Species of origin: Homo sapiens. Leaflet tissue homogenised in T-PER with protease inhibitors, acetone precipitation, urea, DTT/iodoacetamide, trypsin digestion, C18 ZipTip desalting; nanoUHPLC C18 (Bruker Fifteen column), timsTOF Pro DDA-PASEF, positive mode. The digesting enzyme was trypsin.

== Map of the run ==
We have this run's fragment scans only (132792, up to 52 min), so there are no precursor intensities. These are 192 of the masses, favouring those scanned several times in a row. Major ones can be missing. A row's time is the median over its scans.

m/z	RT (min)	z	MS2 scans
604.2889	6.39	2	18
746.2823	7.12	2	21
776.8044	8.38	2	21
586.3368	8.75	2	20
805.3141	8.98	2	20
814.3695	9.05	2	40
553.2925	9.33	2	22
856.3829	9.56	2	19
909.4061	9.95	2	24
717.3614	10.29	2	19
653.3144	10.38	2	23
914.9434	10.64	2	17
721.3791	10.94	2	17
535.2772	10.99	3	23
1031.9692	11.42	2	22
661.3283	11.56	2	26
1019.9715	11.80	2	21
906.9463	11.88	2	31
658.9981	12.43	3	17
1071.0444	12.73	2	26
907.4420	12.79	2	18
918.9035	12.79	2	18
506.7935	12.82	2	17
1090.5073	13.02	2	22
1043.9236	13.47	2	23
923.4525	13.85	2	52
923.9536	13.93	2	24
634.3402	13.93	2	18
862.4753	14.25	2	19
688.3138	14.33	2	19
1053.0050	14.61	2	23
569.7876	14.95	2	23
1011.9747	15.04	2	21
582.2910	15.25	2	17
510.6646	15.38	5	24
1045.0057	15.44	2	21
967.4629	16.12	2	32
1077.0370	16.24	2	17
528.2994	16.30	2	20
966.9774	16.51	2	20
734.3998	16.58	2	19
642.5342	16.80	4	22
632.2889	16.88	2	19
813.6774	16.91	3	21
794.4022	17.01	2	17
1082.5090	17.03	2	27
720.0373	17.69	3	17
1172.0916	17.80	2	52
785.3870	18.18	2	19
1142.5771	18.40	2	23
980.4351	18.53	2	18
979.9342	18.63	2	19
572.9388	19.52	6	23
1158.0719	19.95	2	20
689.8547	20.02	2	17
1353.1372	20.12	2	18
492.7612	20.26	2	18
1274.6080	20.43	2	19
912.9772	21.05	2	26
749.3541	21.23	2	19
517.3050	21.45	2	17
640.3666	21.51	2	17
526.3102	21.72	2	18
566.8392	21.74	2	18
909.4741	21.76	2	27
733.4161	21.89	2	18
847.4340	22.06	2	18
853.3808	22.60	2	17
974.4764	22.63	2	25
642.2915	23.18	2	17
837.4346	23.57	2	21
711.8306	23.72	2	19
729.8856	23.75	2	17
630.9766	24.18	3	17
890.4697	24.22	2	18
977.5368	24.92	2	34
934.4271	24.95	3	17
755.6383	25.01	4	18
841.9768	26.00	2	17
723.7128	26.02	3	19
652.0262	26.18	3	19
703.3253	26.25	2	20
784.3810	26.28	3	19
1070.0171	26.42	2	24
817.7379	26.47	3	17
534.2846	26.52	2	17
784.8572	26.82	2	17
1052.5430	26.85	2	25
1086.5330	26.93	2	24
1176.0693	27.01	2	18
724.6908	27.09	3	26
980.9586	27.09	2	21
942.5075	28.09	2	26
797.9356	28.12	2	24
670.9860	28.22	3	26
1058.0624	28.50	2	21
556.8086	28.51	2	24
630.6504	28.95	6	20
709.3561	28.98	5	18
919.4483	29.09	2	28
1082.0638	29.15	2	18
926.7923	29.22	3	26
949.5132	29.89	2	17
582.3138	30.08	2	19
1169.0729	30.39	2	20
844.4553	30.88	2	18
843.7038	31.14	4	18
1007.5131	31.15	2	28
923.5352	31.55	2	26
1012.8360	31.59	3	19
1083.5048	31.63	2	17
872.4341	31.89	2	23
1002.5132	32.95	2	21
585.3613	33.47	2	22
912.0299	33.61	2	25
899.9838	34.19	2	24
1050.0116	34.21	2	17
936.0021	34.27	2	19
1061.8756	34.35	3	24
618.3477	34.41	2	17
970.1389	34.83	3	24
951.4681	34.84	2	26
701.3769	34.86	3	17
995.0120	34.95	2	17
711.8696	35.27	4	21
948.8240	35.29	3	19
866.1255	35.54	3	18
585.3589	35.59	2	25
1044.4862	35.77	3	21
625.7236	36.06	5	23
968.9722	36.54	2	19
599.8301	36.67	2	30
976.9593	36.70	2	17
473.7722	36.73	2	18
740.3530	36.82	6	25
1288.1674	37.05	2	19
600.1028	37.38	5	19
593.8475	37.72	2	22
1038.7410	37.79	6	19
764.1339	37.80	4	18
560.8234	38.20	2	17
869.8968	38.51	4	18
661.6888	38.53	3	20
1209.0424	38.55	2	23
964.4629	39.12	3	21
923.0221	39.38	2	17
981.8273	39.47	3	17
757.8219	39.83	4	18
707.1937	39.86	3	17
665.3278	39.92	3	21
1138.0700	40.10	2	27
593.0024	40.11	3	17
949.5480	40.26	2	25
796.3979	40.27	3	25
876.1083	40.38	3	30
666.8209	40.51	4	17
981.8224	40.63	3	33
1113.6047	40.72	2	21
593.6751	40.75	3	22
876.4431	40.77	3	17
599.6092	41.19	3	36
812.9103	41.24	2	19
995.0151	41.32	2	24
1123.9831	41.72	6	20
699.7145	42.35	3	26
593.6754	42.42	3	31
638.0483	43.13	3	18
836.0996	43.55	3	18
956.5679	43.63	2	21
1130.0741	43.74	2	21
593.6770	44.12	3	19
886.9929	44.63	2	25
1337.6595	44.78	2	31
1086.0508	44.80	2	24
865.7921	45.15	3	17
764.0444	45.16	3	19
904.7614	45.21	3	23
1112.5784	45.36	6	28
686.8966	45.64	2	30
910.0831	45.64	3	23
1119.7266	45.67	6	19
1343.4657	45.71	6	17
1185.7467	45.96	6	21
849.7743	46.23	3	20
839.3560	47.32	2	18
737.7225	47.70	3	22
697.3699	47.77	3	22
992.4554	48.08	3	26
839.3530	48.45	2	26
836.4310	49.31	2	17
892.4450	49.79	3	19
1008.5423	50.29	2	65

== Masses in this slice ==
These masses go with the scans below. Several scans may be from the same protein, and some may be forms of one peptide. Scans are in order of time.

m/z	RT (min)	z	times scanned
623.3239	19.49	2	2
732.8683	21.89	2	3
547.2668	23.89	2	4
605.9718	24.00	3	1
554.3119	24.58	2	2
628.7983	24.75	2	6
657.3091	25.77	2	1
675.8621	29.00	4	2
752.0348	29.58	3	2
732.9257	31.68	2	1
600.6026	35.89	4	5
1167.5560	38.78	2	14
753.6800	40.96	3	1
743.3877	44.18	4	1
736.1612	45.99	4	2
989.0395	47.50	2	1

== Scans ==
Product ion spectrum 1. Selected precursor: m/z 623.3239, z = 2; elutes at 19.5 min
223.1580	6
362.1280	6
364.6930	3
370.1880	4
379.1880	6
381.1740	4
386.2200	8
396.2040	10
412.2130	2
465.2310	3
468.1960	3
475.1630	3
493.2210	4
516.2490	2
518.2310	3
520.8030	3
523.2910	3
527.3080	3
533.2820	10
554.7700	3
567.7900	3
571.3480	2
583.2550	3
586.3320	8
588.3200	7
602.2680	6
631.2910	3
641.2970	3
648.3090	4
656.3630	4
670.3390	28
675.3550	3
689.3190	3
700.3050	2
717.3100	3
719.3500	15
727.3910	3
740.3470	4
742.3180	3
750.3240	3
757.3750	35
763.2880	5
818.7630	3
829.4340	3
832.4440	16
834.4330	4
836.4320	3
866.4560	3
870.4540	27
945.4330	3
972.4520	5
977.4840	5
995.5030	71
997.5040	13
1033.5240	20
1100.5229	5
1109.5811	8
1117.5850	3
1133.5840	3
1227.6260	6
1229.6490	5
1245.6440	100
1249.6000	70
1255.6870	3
Sequences that fit:
1) HLYLAENMVR 99%
Source protein: Matrix-remodeling-associated protein 5 (MXRA5, Q9NR99)
Ions assigned: 223.1580: a2, 386.2200: a3, 396.2040: b3-H2O, 412.2130: b7-H2O++, 527.3080: b4, 631.2910: y5-NH3, 648.3090: y5, 719.3500: y6, 727.3910: b6, 832.4440: y7, 972.4520: b8, 977.4840: y8-H2O, 995.5030: y8, 1245.6440: parent

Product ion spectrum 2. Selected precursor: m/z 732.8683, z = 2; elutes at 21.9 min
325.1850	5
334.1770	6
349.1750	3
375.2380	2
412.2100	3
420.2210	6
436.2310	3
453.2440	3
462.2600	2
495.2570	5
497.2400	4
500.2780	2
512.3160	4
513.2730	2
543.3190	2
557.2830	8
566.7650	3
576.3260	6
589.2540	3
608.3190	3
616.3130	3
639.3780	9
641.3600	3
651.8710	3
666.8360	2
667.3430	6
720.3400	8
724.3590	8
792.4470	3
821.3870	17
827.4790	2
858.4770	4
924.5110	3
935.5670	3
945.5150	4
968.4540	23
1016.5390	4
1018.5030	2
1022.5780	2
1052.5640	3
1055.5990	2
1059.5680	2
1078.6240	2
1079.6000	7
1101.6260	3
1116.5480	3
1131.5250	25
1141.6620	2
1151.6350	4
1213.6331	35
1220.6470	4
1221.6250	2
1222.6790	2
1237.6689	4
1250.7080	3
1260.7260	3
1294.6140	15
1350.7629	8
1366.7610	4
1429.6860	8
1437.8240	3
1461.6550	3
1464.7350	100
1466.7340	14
Sequences that fit:
1) GGHPGNSPWTVSLR 70%
Source protein: Hepatocyte growth factor-like protein (MST1, P26927) (or a close relative), if the peptide is right
Ions assigned: 375.2380: y3, 589.2540: b7-H2O, 666.8360: y12-H2O++, 667.3430: y12-NH3++, 724.3590: parent-NH3++, 858.4770: y7, 945.5150: y8, 1059.5680: y9, 1213.6331: y11, 1464.7350: parent

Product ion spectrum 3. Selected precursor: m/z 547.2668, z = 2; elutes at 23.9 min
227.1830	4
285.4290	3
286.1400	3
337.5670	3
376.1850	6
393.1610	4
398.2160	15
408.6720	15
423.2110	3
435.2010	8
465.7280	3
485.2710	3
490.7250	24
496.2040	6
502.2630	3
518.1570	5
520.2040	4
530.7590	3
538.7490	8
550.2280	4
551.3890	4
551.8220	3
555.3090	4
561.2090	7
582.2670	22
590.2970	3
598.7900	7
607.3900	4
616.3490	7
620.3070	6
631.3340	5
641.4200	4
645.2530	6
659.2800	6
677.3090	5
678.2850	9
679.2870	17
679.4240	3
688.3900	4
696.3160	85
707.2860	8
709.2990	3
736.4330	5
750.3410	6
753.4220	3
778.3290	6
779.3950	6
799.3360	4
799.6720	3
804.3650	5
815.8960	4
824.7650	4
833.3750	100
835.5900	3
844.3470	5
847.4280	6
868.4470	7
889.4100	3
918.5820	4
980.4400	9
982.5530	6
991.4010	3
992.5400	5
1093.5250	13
Sequences that fit:
1) IFHNFMER 99%
Source protein: Inter-alpha-trypsin inhibitor heavy chain H4 (ITIH4, Q14624)
Ions assigned: 393.1610: internal NFM, 398.2160: b3, 408.6720: y6-NH3++, 435.2010: y3, 490.7250: y7++, 538.7490: parent-NH3++, 582.2670: y4, 679.2870: y5-NH3, 696.3160: y5, 833.3750: y6, 980.4400: y7, 1093.5250: parent

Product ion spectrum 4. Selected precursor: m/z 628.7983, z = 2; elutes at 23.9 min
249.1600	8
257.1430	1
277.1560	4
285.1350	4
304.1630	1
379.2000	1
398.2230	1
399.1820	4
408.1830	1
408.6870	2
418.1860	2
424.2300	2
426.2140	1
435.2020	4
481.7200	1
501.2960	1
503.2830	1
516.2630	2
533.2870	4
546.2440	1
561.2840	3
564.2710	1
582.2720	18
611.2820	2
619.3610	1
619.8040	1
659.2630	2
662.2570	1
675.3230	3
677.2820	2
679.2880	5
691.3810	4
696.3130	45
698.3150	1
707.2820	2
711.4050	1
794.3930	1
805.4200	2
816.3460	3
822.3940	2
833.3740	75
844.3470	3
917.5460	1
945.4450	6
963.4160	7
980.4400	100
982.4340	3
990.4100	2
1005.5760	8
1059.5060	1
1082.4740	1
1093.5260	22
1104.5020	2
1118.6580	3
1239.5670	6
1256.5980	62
Compared with scan 3, this peptide measures about 163.06 Da heavier. Recurring here: that scan's y3, y4, y5, y6 and y7. Shifted by that mass: that scan's b3 to 561.2840 (b4 here).
Sequences that fit:
1) YIFHNFMER 99%
Source protein: Inter-alpha-trypsin inhibitor heavy chain H4 (ITIH4, Q14624)
Ions assigned: 249.1600: a2, 277.1560: b2, 285.1350: internal FH, 304.1630: y2, 408.1830: y6-H2O++, 435.2020: y3, 481.7200: y7-H2O++, 533.2870: a4, 546.2440: internal FHNF, 561.2840: b4, 582.2720: y4, 675.3230: b5, 679.2880: y5-NH3, 696.3130: y5, 816.3460: y6-NH3, 822.3940: b6, 833.3740: y6, 963.4160: y7-NH3, 980.4400: y7, 1082.4740: b8, 1093.5260: y8, 1256.5980: parent

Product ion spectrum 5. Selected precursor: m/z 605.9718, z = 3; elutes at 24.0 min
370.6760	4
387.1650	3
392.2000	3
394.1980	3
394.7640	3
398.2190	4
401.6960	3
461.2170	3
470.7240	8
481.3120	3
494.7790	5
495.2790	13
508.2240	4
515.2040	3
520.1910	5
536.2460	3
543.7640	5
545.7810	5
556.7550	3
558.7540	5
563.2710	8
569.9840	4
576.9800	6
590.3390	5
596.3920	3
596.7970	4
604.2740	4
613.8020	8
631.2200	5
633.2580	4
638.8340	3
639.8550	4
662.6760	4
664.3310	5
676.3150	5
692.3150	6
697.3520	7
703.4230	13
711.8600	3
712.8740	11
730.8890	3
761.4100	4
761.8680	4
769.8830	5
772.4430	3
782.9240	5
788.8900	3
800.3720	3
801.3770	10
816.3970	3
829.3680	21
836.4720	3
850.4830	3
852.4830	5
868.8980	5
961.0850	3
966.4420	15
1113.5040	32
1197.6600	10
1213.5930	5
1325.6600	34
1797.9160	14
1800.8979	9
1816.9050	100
Sequences that fit:
1) (cam)-YREWHHFLVVNMK 35%
Source protein: Phosphatidylethanolamine-binding protein 1 (PEBP1, P30086), if the peptide is right
Ions assigned: 392.2000: y3, 398.2190: internal HFL, 590.3390: y5, 613.8020: b8++, 692.3150: b4, 703.4230: y6, 711.8600: y11-NH3++, 712.8740: b10++, 769.8830: b11++, 829.3680: b5, 850.4830: y7, 966.4420: b6, 1113.5040: b7, 1325.6600: b9

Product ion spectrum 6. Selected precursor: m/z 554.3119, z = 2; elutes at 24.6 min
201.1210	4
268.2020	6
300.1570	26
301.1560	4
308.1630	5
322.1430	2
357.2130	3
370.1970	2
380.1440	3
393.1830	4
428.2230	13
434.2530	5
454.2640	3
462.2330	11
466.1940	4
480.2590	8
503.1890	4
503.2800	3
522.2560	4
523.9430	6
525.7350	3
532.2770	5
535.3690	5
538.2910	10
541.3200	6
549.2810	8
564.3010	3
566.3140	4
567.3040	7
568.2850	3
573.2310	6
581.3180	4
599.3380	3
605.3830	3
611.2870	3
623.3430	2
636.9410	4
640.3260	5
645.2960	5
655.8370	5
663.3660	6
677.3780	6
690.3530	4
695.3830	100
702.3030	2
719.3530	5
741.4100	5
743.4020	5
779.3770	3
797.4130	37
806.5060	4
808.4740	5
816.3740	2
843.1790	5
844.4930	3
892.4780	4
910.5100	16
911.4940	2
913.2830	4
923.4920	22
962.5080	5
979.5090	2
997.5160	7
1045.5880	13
Sequences that fit:
1) AIDLPGLGHSK 98%
Source protein: Putative protein-lysine deacylase ABHD14B (ABHD14B, Q96IU4)
Ions assigned: 300.1570: b3, 428.2230: y4, 541.3200: y5, 549.2810: internal PGLGHS, 567.3040: b6, 677.3780: y7-H2O, 695.3830: y7, 808.4740: y8, 923.4920: y9

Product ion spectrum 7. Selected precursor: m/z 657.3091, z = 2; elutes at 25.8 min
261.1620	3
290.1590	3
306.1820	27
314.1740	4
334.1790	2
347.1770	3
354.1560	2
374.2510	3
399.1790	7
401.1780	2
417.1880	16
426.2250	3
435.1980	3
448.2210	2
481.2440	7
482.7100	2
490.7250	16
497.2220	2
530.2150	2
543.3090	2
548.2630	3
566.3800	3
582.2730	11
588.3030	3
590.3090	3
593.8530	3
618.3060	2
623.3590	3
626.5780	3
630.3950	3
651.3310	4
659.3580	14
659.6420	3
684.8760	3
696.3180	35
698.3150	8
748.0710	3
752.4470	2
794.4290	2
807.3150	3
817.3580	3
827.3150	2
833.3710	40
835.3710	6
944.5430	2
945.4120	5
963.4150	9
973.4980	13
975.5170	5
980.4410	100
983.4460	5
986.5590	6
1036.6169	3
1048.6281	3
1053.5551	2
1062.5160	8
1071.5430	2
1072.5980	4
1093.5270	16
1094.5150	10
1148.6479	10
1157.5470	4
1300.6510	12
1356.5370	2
Against scan 4, the neutral mass is about 57.02 Da heavier. The peaks in common include scan 4's y3, y4, y5, y6, y7 and y8. Moved by the same mass: that scan's b2 to 334.1790, b4 to 618.3060.
Sequences that fit:
1) (cam)-YIFHNFMER 80%
Source protein: Inter-alpha-trypsin inhibitor heavy chain H4 (ITIH4, Q14624), if the peptide is right
Ions assigned: 261.1620: internal IF, 306.1820: a2, 334.1790: b2, 399.1790: internal FHN, 417.1880: y6++, 435.1980: y3, 481.2440: b3, 490.7250: y7++, 497.2220: b7-NH3++, 530.2150: internal HNFM, 582.2730: y4, 590.3090: a4, 618.3060: b4, 696.3180: y5, 833.3710: y6, 963.4150: y7-NH3, 980.4410: y7, 1093.5270: y8

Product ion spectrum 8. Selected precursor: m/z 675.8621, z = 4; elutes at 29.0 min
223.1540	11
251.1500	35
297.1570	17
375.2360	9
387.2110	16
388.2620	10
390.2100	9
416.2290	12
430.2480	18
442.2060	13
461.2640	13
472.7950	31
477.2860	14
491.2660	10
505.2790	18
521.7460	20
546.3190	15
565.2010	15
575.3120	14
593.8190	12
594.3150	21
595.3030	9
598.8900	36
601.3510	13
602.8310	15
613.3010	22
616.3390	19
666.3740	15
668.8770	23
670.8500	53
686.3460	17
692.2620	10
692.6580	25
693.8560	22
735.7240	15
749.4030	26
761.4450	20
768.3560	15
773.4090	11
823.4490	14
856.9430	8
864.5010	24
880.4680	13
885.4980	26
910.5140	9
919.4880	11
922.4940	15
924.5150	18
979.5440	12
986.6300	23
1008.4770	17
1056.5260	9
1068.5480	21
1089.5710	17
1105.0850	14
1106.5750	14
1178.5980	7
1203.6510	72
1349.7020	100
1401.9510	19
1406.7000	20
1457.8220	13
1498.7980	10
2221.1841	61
Sequences that fit:
1) LHIDHNKIEFIHPQAFNGLTSLR 90%
Source protein: Matrix-remodeling-associated protein 5 (MXRA5, Q9NR99)
Ions assigned: 223.1540: a2, 251.1500: b2, 297.1570: internal PQA, 375.2360: y3, 593.8190: y11-NH3++, 670.8500: y12++, 749.4030: b12++, 856.9430: y15-NH3++, 1056.5260: b18++, 1089.5710: y10-NH3, 1106.5750: y10, 1203.6510: y11

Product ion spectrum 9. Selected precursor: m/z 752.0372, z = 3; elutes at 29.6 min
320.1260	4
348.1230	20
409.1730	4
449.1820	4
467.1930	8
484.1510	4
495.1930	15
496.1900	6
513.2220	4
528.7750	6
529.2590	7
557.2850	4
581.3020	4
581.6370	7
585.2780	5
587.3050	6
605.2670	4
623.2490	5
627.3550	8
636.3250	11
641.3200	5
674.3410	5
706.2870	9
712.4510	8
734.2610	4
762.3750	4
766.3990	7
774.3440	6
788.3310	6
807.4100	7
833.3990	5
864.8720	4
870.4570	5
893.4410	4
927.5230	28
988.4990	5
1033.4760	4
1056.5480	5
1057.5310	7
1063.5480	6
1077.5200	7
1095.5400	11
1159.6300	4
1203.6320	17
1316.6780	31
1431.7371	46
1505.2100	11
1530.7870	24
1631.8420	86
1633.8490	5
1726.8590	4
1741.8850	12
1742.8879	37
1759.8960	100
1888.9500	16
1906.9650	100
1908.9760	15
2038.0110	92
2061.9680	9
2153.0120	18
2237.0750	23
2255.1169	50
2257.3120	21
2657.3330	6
Sequences that fit: no reliable match

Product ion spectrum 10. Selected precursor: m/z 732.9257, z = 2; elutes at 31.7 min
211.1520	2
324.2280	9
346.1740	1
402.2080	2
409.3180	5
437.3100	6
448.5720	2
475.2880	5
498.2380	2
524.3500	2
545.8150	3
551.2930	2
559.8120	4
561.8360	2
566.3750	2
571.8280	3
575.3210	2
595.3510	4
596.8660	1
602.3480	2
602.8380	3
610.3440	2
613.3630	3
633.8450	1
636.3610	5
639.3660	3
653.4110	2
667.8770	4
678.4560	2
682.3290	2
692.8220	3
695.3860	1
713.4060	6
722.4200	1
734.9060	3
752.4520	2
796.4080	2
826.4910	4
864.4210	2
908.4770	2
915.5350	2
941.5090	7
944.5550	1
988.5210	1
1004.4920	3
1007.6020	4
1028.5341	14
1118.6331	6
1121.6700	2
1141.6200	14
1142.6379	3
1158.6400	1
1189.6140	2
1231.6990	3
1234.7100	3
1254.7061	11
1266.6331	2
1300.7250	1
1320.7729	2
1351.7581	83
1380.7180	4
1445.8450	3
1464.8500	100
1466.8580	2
Sequences that fit:
1) IPLLSDLTHQISK 99%
Source protein: Peroxiredoxin-4 (PRDX4, Q13162)
Ions assigned: 324.2280: b3, 409.3180: a4, 437.3100: b4, 475.2880: y4, 524.3500: b5, 551.2930: b10-NH3++, 559.8120: b10++, 639.3660: b6, 667.8770: y12-NH3++, 695.3860: y6-H2O, 713.4060: y6, 752.4520: b7, 826.4910: y7, 941.5090: y8, 1028.5341: y9, 1118.6331: b10, 1141.6200: y10, 1231.6990: b11, 1254.7061: y11, 1300.7250: b12-H2O, 1351.7581: y12, 1464.8500: parent

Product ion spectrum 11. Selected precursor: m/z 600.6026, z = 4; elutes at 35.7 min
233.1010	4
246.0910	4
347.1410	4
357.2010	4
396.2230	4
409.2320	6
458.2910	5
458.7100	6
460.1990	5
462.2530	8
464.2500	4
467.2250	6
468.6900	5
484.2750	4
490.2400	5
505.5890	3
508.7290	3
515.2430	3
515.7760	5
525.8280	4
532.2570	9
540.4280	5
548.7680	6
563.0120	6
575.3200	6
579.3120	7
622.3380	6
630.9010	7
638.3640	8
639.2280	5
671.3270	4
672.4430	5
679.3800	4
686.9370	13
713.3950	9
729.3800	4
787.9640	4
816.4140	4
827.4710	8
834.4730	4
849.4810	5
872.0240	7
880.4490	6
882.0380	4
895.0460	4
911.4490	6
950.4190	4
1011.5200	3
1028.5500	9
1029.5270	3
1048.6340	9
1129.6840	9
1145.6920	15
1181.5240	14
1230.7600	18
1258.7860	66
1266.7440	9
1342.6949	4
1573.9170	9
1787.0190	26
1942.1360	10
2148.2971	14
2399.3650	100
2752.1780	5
Against scan 10, this peptide measures about 934.54 Da heavier. The peaks in common include that scan's y6 and y9. Moved by the same mass: scan 10's b3 to 1258.7860 (b12 here), b6 to 1573.9170 (b15 here).
Sequences that fit:
1) RQGGLGPIRIPLLSDLTHQISK 90%
Source protein: Peroxiredoxin-4 (PRDX4, Q13162)
Ions assigned: 357.2010: y6++, 462.2530: y8-H2O++, 467.2250: internal DLTH, 563.0120: b16+++, 713.3950: y6, 1011.5200: y9-NH3, 1028.5500: y9, 1048.6340: b10, 1145.6920: b11, 1258.7860: b12, 1573.9170: b15

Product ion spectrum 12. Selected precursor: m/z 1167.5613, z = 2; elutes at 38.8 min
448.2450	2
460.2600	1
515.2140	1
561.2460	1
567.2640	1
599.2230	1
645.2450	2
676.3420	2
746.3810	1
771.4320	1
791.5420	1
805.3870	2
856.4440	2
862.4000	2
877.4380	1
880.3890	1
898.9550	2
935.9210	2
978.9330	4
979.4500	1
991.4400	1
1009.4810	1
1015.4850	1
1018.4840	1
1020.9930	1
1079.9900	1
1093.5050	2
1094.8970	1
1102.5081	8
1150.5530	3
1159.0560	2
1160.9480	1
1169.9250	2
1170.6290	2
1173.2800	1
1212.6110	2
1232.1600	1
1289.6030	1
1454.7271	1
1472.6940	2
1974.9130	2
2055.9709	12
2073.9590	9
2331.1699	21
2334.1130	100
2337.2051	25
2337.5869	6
Sequences that fit:
1) RLDYQEGPPGVEISC(cam)WSVEL 90%
Source protein: Inter-alpha-trypsin inhibitor heavy chain H4 (ITIH4, Q14624)
Ions assigned: 676.3420: b5, 805.3870: b6, 862.4000: b7, 880.3890: y7, 935.9210: b16-NH3++, 978.9330: b17-H2O++, 979.4500: b17-NH3++, 1093.5050: b19-NH3++, 1159.0560: parent-NH3++, 1212.6110: b11, 1454.7271: b13, 1472.6940: y13, 1974.9130: b17, 2055.9709: b18-H2O, 2073.9590: b18, 2334.1130: parent

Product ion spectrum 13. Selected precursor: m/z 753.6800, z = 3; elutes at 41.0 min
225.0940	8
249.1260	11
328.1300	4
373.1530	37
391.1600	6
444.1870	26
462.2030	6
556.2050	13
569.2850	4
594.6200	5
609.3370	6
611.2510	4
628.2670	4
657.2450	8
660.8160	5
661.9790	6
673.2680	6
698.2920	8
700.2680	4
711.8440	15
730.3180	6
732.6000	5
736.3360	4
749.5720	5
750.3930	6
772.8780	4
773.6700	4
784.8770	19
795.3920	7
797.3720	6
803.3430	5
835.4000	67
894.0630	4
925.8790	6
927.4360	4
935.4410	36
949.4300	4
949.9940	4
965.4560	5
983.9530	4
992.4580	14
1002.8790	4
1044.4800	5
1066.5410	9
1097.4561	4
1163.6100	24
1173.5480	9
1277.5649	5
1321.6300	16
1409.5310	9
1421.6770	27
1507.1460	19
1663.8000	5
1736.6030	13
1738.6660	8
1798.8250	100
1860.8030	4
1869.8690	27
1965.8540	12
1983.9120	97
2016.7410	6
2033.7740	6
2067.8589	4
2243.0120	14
Sequences that fit: unknown
Several fragments fit a peptide of similar m/z: EFNAETFTFHADIC(cam)TLSEK [z=3] - 391.1600: b3, 965.4560: y8, 1421.6770: y12, 1798.8250: y15, 1869.8690: y16, 1983.9120: y17

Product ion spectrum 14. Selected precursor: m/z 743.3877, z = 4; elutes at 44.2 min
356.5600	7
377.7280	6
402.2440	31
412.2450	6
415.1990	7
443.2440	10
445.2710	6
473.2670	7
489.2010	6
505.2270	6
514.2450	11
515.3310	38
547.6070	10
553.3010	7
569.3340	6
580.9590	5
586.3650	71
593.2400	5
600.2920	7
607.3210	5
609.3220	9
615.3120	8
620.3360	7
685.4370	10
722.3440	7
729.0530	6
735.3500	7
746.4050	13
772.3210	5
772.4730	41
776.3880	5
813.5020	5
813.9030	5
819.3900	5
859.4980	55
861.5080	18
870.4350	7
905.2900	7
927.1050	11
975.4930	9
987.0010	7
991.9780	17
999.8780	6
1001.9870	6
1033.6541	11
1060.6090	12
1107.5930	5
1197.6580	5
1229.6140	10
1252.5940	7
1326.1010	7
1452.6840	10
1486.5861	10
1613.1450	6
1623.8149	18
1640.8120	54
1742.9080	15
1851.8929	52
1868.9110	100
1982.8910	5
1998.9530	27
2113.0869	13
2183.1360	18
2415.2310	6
Sequences that fit:
1) (pyro)-QSPEHNLTHPELSVAVEM(ox)LSSVALINR 90%
Source protein: Ras GTPase-activating-like protein IQGAP1 (IQGAP1, P46940)
Ions assigned: 377.7280: y7-H2O++, 402.2440: y3, 505.2270: b9-H2O++, 515.3310: y4, 569.3340: y5-NH3, 586.3650: y5, 685.4370: y6, 772.3210: b7-NH3, 772.4730: y7, 819.3900: b23+++, 859.4980: y8, 1851.8929: b17, 1998.9530: b18

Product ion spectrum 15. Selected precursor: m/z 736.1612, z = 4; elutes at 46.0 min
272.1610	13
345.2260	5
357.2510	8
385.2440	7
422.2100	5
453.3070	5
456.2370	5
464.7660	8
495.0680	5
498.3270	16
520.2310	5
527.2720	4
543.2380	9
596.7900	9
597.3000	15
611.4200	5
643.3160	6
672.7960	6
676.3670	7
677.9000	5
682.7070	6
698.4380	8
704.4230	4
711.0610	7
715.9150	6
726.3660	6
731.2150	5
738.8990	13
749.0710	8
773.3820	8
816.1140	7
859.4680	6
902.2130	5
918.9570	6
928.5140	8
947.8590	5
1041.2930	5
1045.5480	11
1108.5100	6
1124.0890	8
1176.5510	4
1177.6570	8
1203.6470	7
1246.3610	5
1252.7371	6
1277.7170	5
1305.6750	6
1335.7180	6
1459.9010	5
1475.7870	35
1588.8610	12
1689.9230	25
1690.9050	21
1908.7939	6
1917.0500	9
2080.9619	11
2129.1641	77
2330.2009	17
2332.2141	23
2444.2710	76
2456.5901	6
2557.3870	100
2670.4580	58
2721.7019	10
Sequences that fit:
1) TGLLLLSDPDKVTIGLLFWDGRGEGLR 99%
Source protein: Inter-alpha-trypsin inhibitor heavy chain H4 (ITIH4, Q14624)
Ions assigned: 272.1610: b3, 345.2260: y3, 357.2510: a4, 385.2440: b4, 498.3270: b5, 596.7900: y10++, 611.4200: b6, 698.4380: b7, 928.5140: y25+++, 1252.7371: b12, 1305.6750: y11, 1335.7180: y24++, 1475.7870: y13, 1588.8610: y14, 1689.9230: y15, 1917.0500: y17, 2129.1641: y19, 2444.2710: y22, 2557.3870: y23, 2670.4580: y24

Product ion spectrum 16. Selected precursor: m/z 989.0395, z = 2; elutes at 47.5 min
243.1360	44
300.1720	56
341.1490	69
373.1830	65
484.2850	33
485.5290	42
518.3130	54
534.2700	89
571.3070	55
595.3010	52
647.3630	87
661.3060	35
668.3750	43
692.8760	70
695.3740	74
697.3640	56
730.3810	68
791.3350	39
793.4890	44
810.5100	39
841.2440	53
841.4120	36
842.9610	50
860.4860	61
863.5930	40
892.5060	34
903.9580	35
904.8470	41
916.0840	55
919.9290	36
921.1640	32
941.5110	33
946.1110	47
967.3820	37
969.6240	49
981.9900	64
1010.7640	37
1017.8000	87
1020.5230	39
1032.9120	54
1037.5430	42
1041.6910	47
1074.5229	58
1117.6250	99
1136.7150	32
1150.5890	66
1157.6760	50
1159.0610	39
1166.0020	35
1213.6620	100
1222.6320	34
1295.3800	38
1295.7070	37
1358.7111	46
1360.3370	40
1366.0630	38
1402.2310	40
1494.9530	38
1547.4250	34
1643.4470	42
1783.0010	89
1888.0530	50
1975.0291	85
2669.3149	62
Sequences that fit:
1) LWAYLTIQQLLEQTVSA 25%
Source protein: Inter-alpha-trypsin inhibitor heavy chain H4 (ITIH4, Q14624), if the peptide is right
Ions assigned: 300.1720: b2, 484.2850: internal QLLE, 534.2700: b4, 647.3630: b5, 730.3810: y7-NH3, 860.4860: y8, 1117.6250: b9, 1213.6620: b10-NH3, 1783.0010: b15-H2O, 1888.0530: b16

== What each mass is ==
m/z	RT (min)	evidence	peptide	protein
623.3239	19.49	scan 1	HLYLAENMVR	MXRA5
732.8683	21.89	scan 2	GGHPGNSPWTVSLR (uncertain)	MST1 (or a close relative), if the peptide is right
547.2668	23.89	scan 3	IFHNFMER	ITIH4
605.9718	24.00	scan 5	(cam)-YREWHHFLVVNMK (only a guess)	PEBP1, if the peptide is right
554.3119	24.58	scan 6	AIDLPGLGHSK	ABHD14B
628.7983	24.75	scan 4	YIFHNFMER	ITIH4
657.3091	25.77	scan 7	(cam)-YIFHNFMER (uncertain)	ITIH4, if the peptide is right
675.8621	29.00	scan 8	LHIDHNKIEFIHPQAFNGLTSLR	MXRA5
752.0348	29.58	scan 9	no label	-
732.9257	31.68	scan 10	IPLLSDLTHQISK	PRDX4
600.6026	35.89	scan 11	RQGGLGPIRIPLLSDLTHQISK	PRDX4
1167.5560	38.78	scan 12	RLDYQEGPPGVEISC(cam)WSVEL	ITIH4
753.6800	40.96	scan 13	no label	-
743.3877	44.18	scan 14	(pyro)-QSPEHNLTHPELSVAVEM(ox)LSSVALINR	IQGAP1
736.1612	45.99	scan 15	TGLLLLSDPDKVTIGLLFWDGRGEGLR	ITIH4
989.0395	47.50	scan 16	LWAYLTIQQLLEQTVSA (only a guess)	ITIH4, if the peptide is right

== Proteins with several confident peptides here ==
- Scans 1 and 8: 2 peptides of Matrix-remodeling-associated protein 5 (MXRA5, Q9NR99). These scans cover residues 132-154 and 187-196 of its 2828 residues.
- Scans 3, 4, 12 and 15: 4 peptides of Inter-alpha-trypsin inhibitor heavy chain H4 (ITIH4, Q14624). These scans cover residues 538-546, 832-858 and 911-930 of its 930 residues. Scans 7 and 16 may belong here too.
- Scans 10 and 11: 2 peptides of Peroxiredoxin-4 (PRDX4, Q13162). These scans cover residues 165-186 of its 271 residues.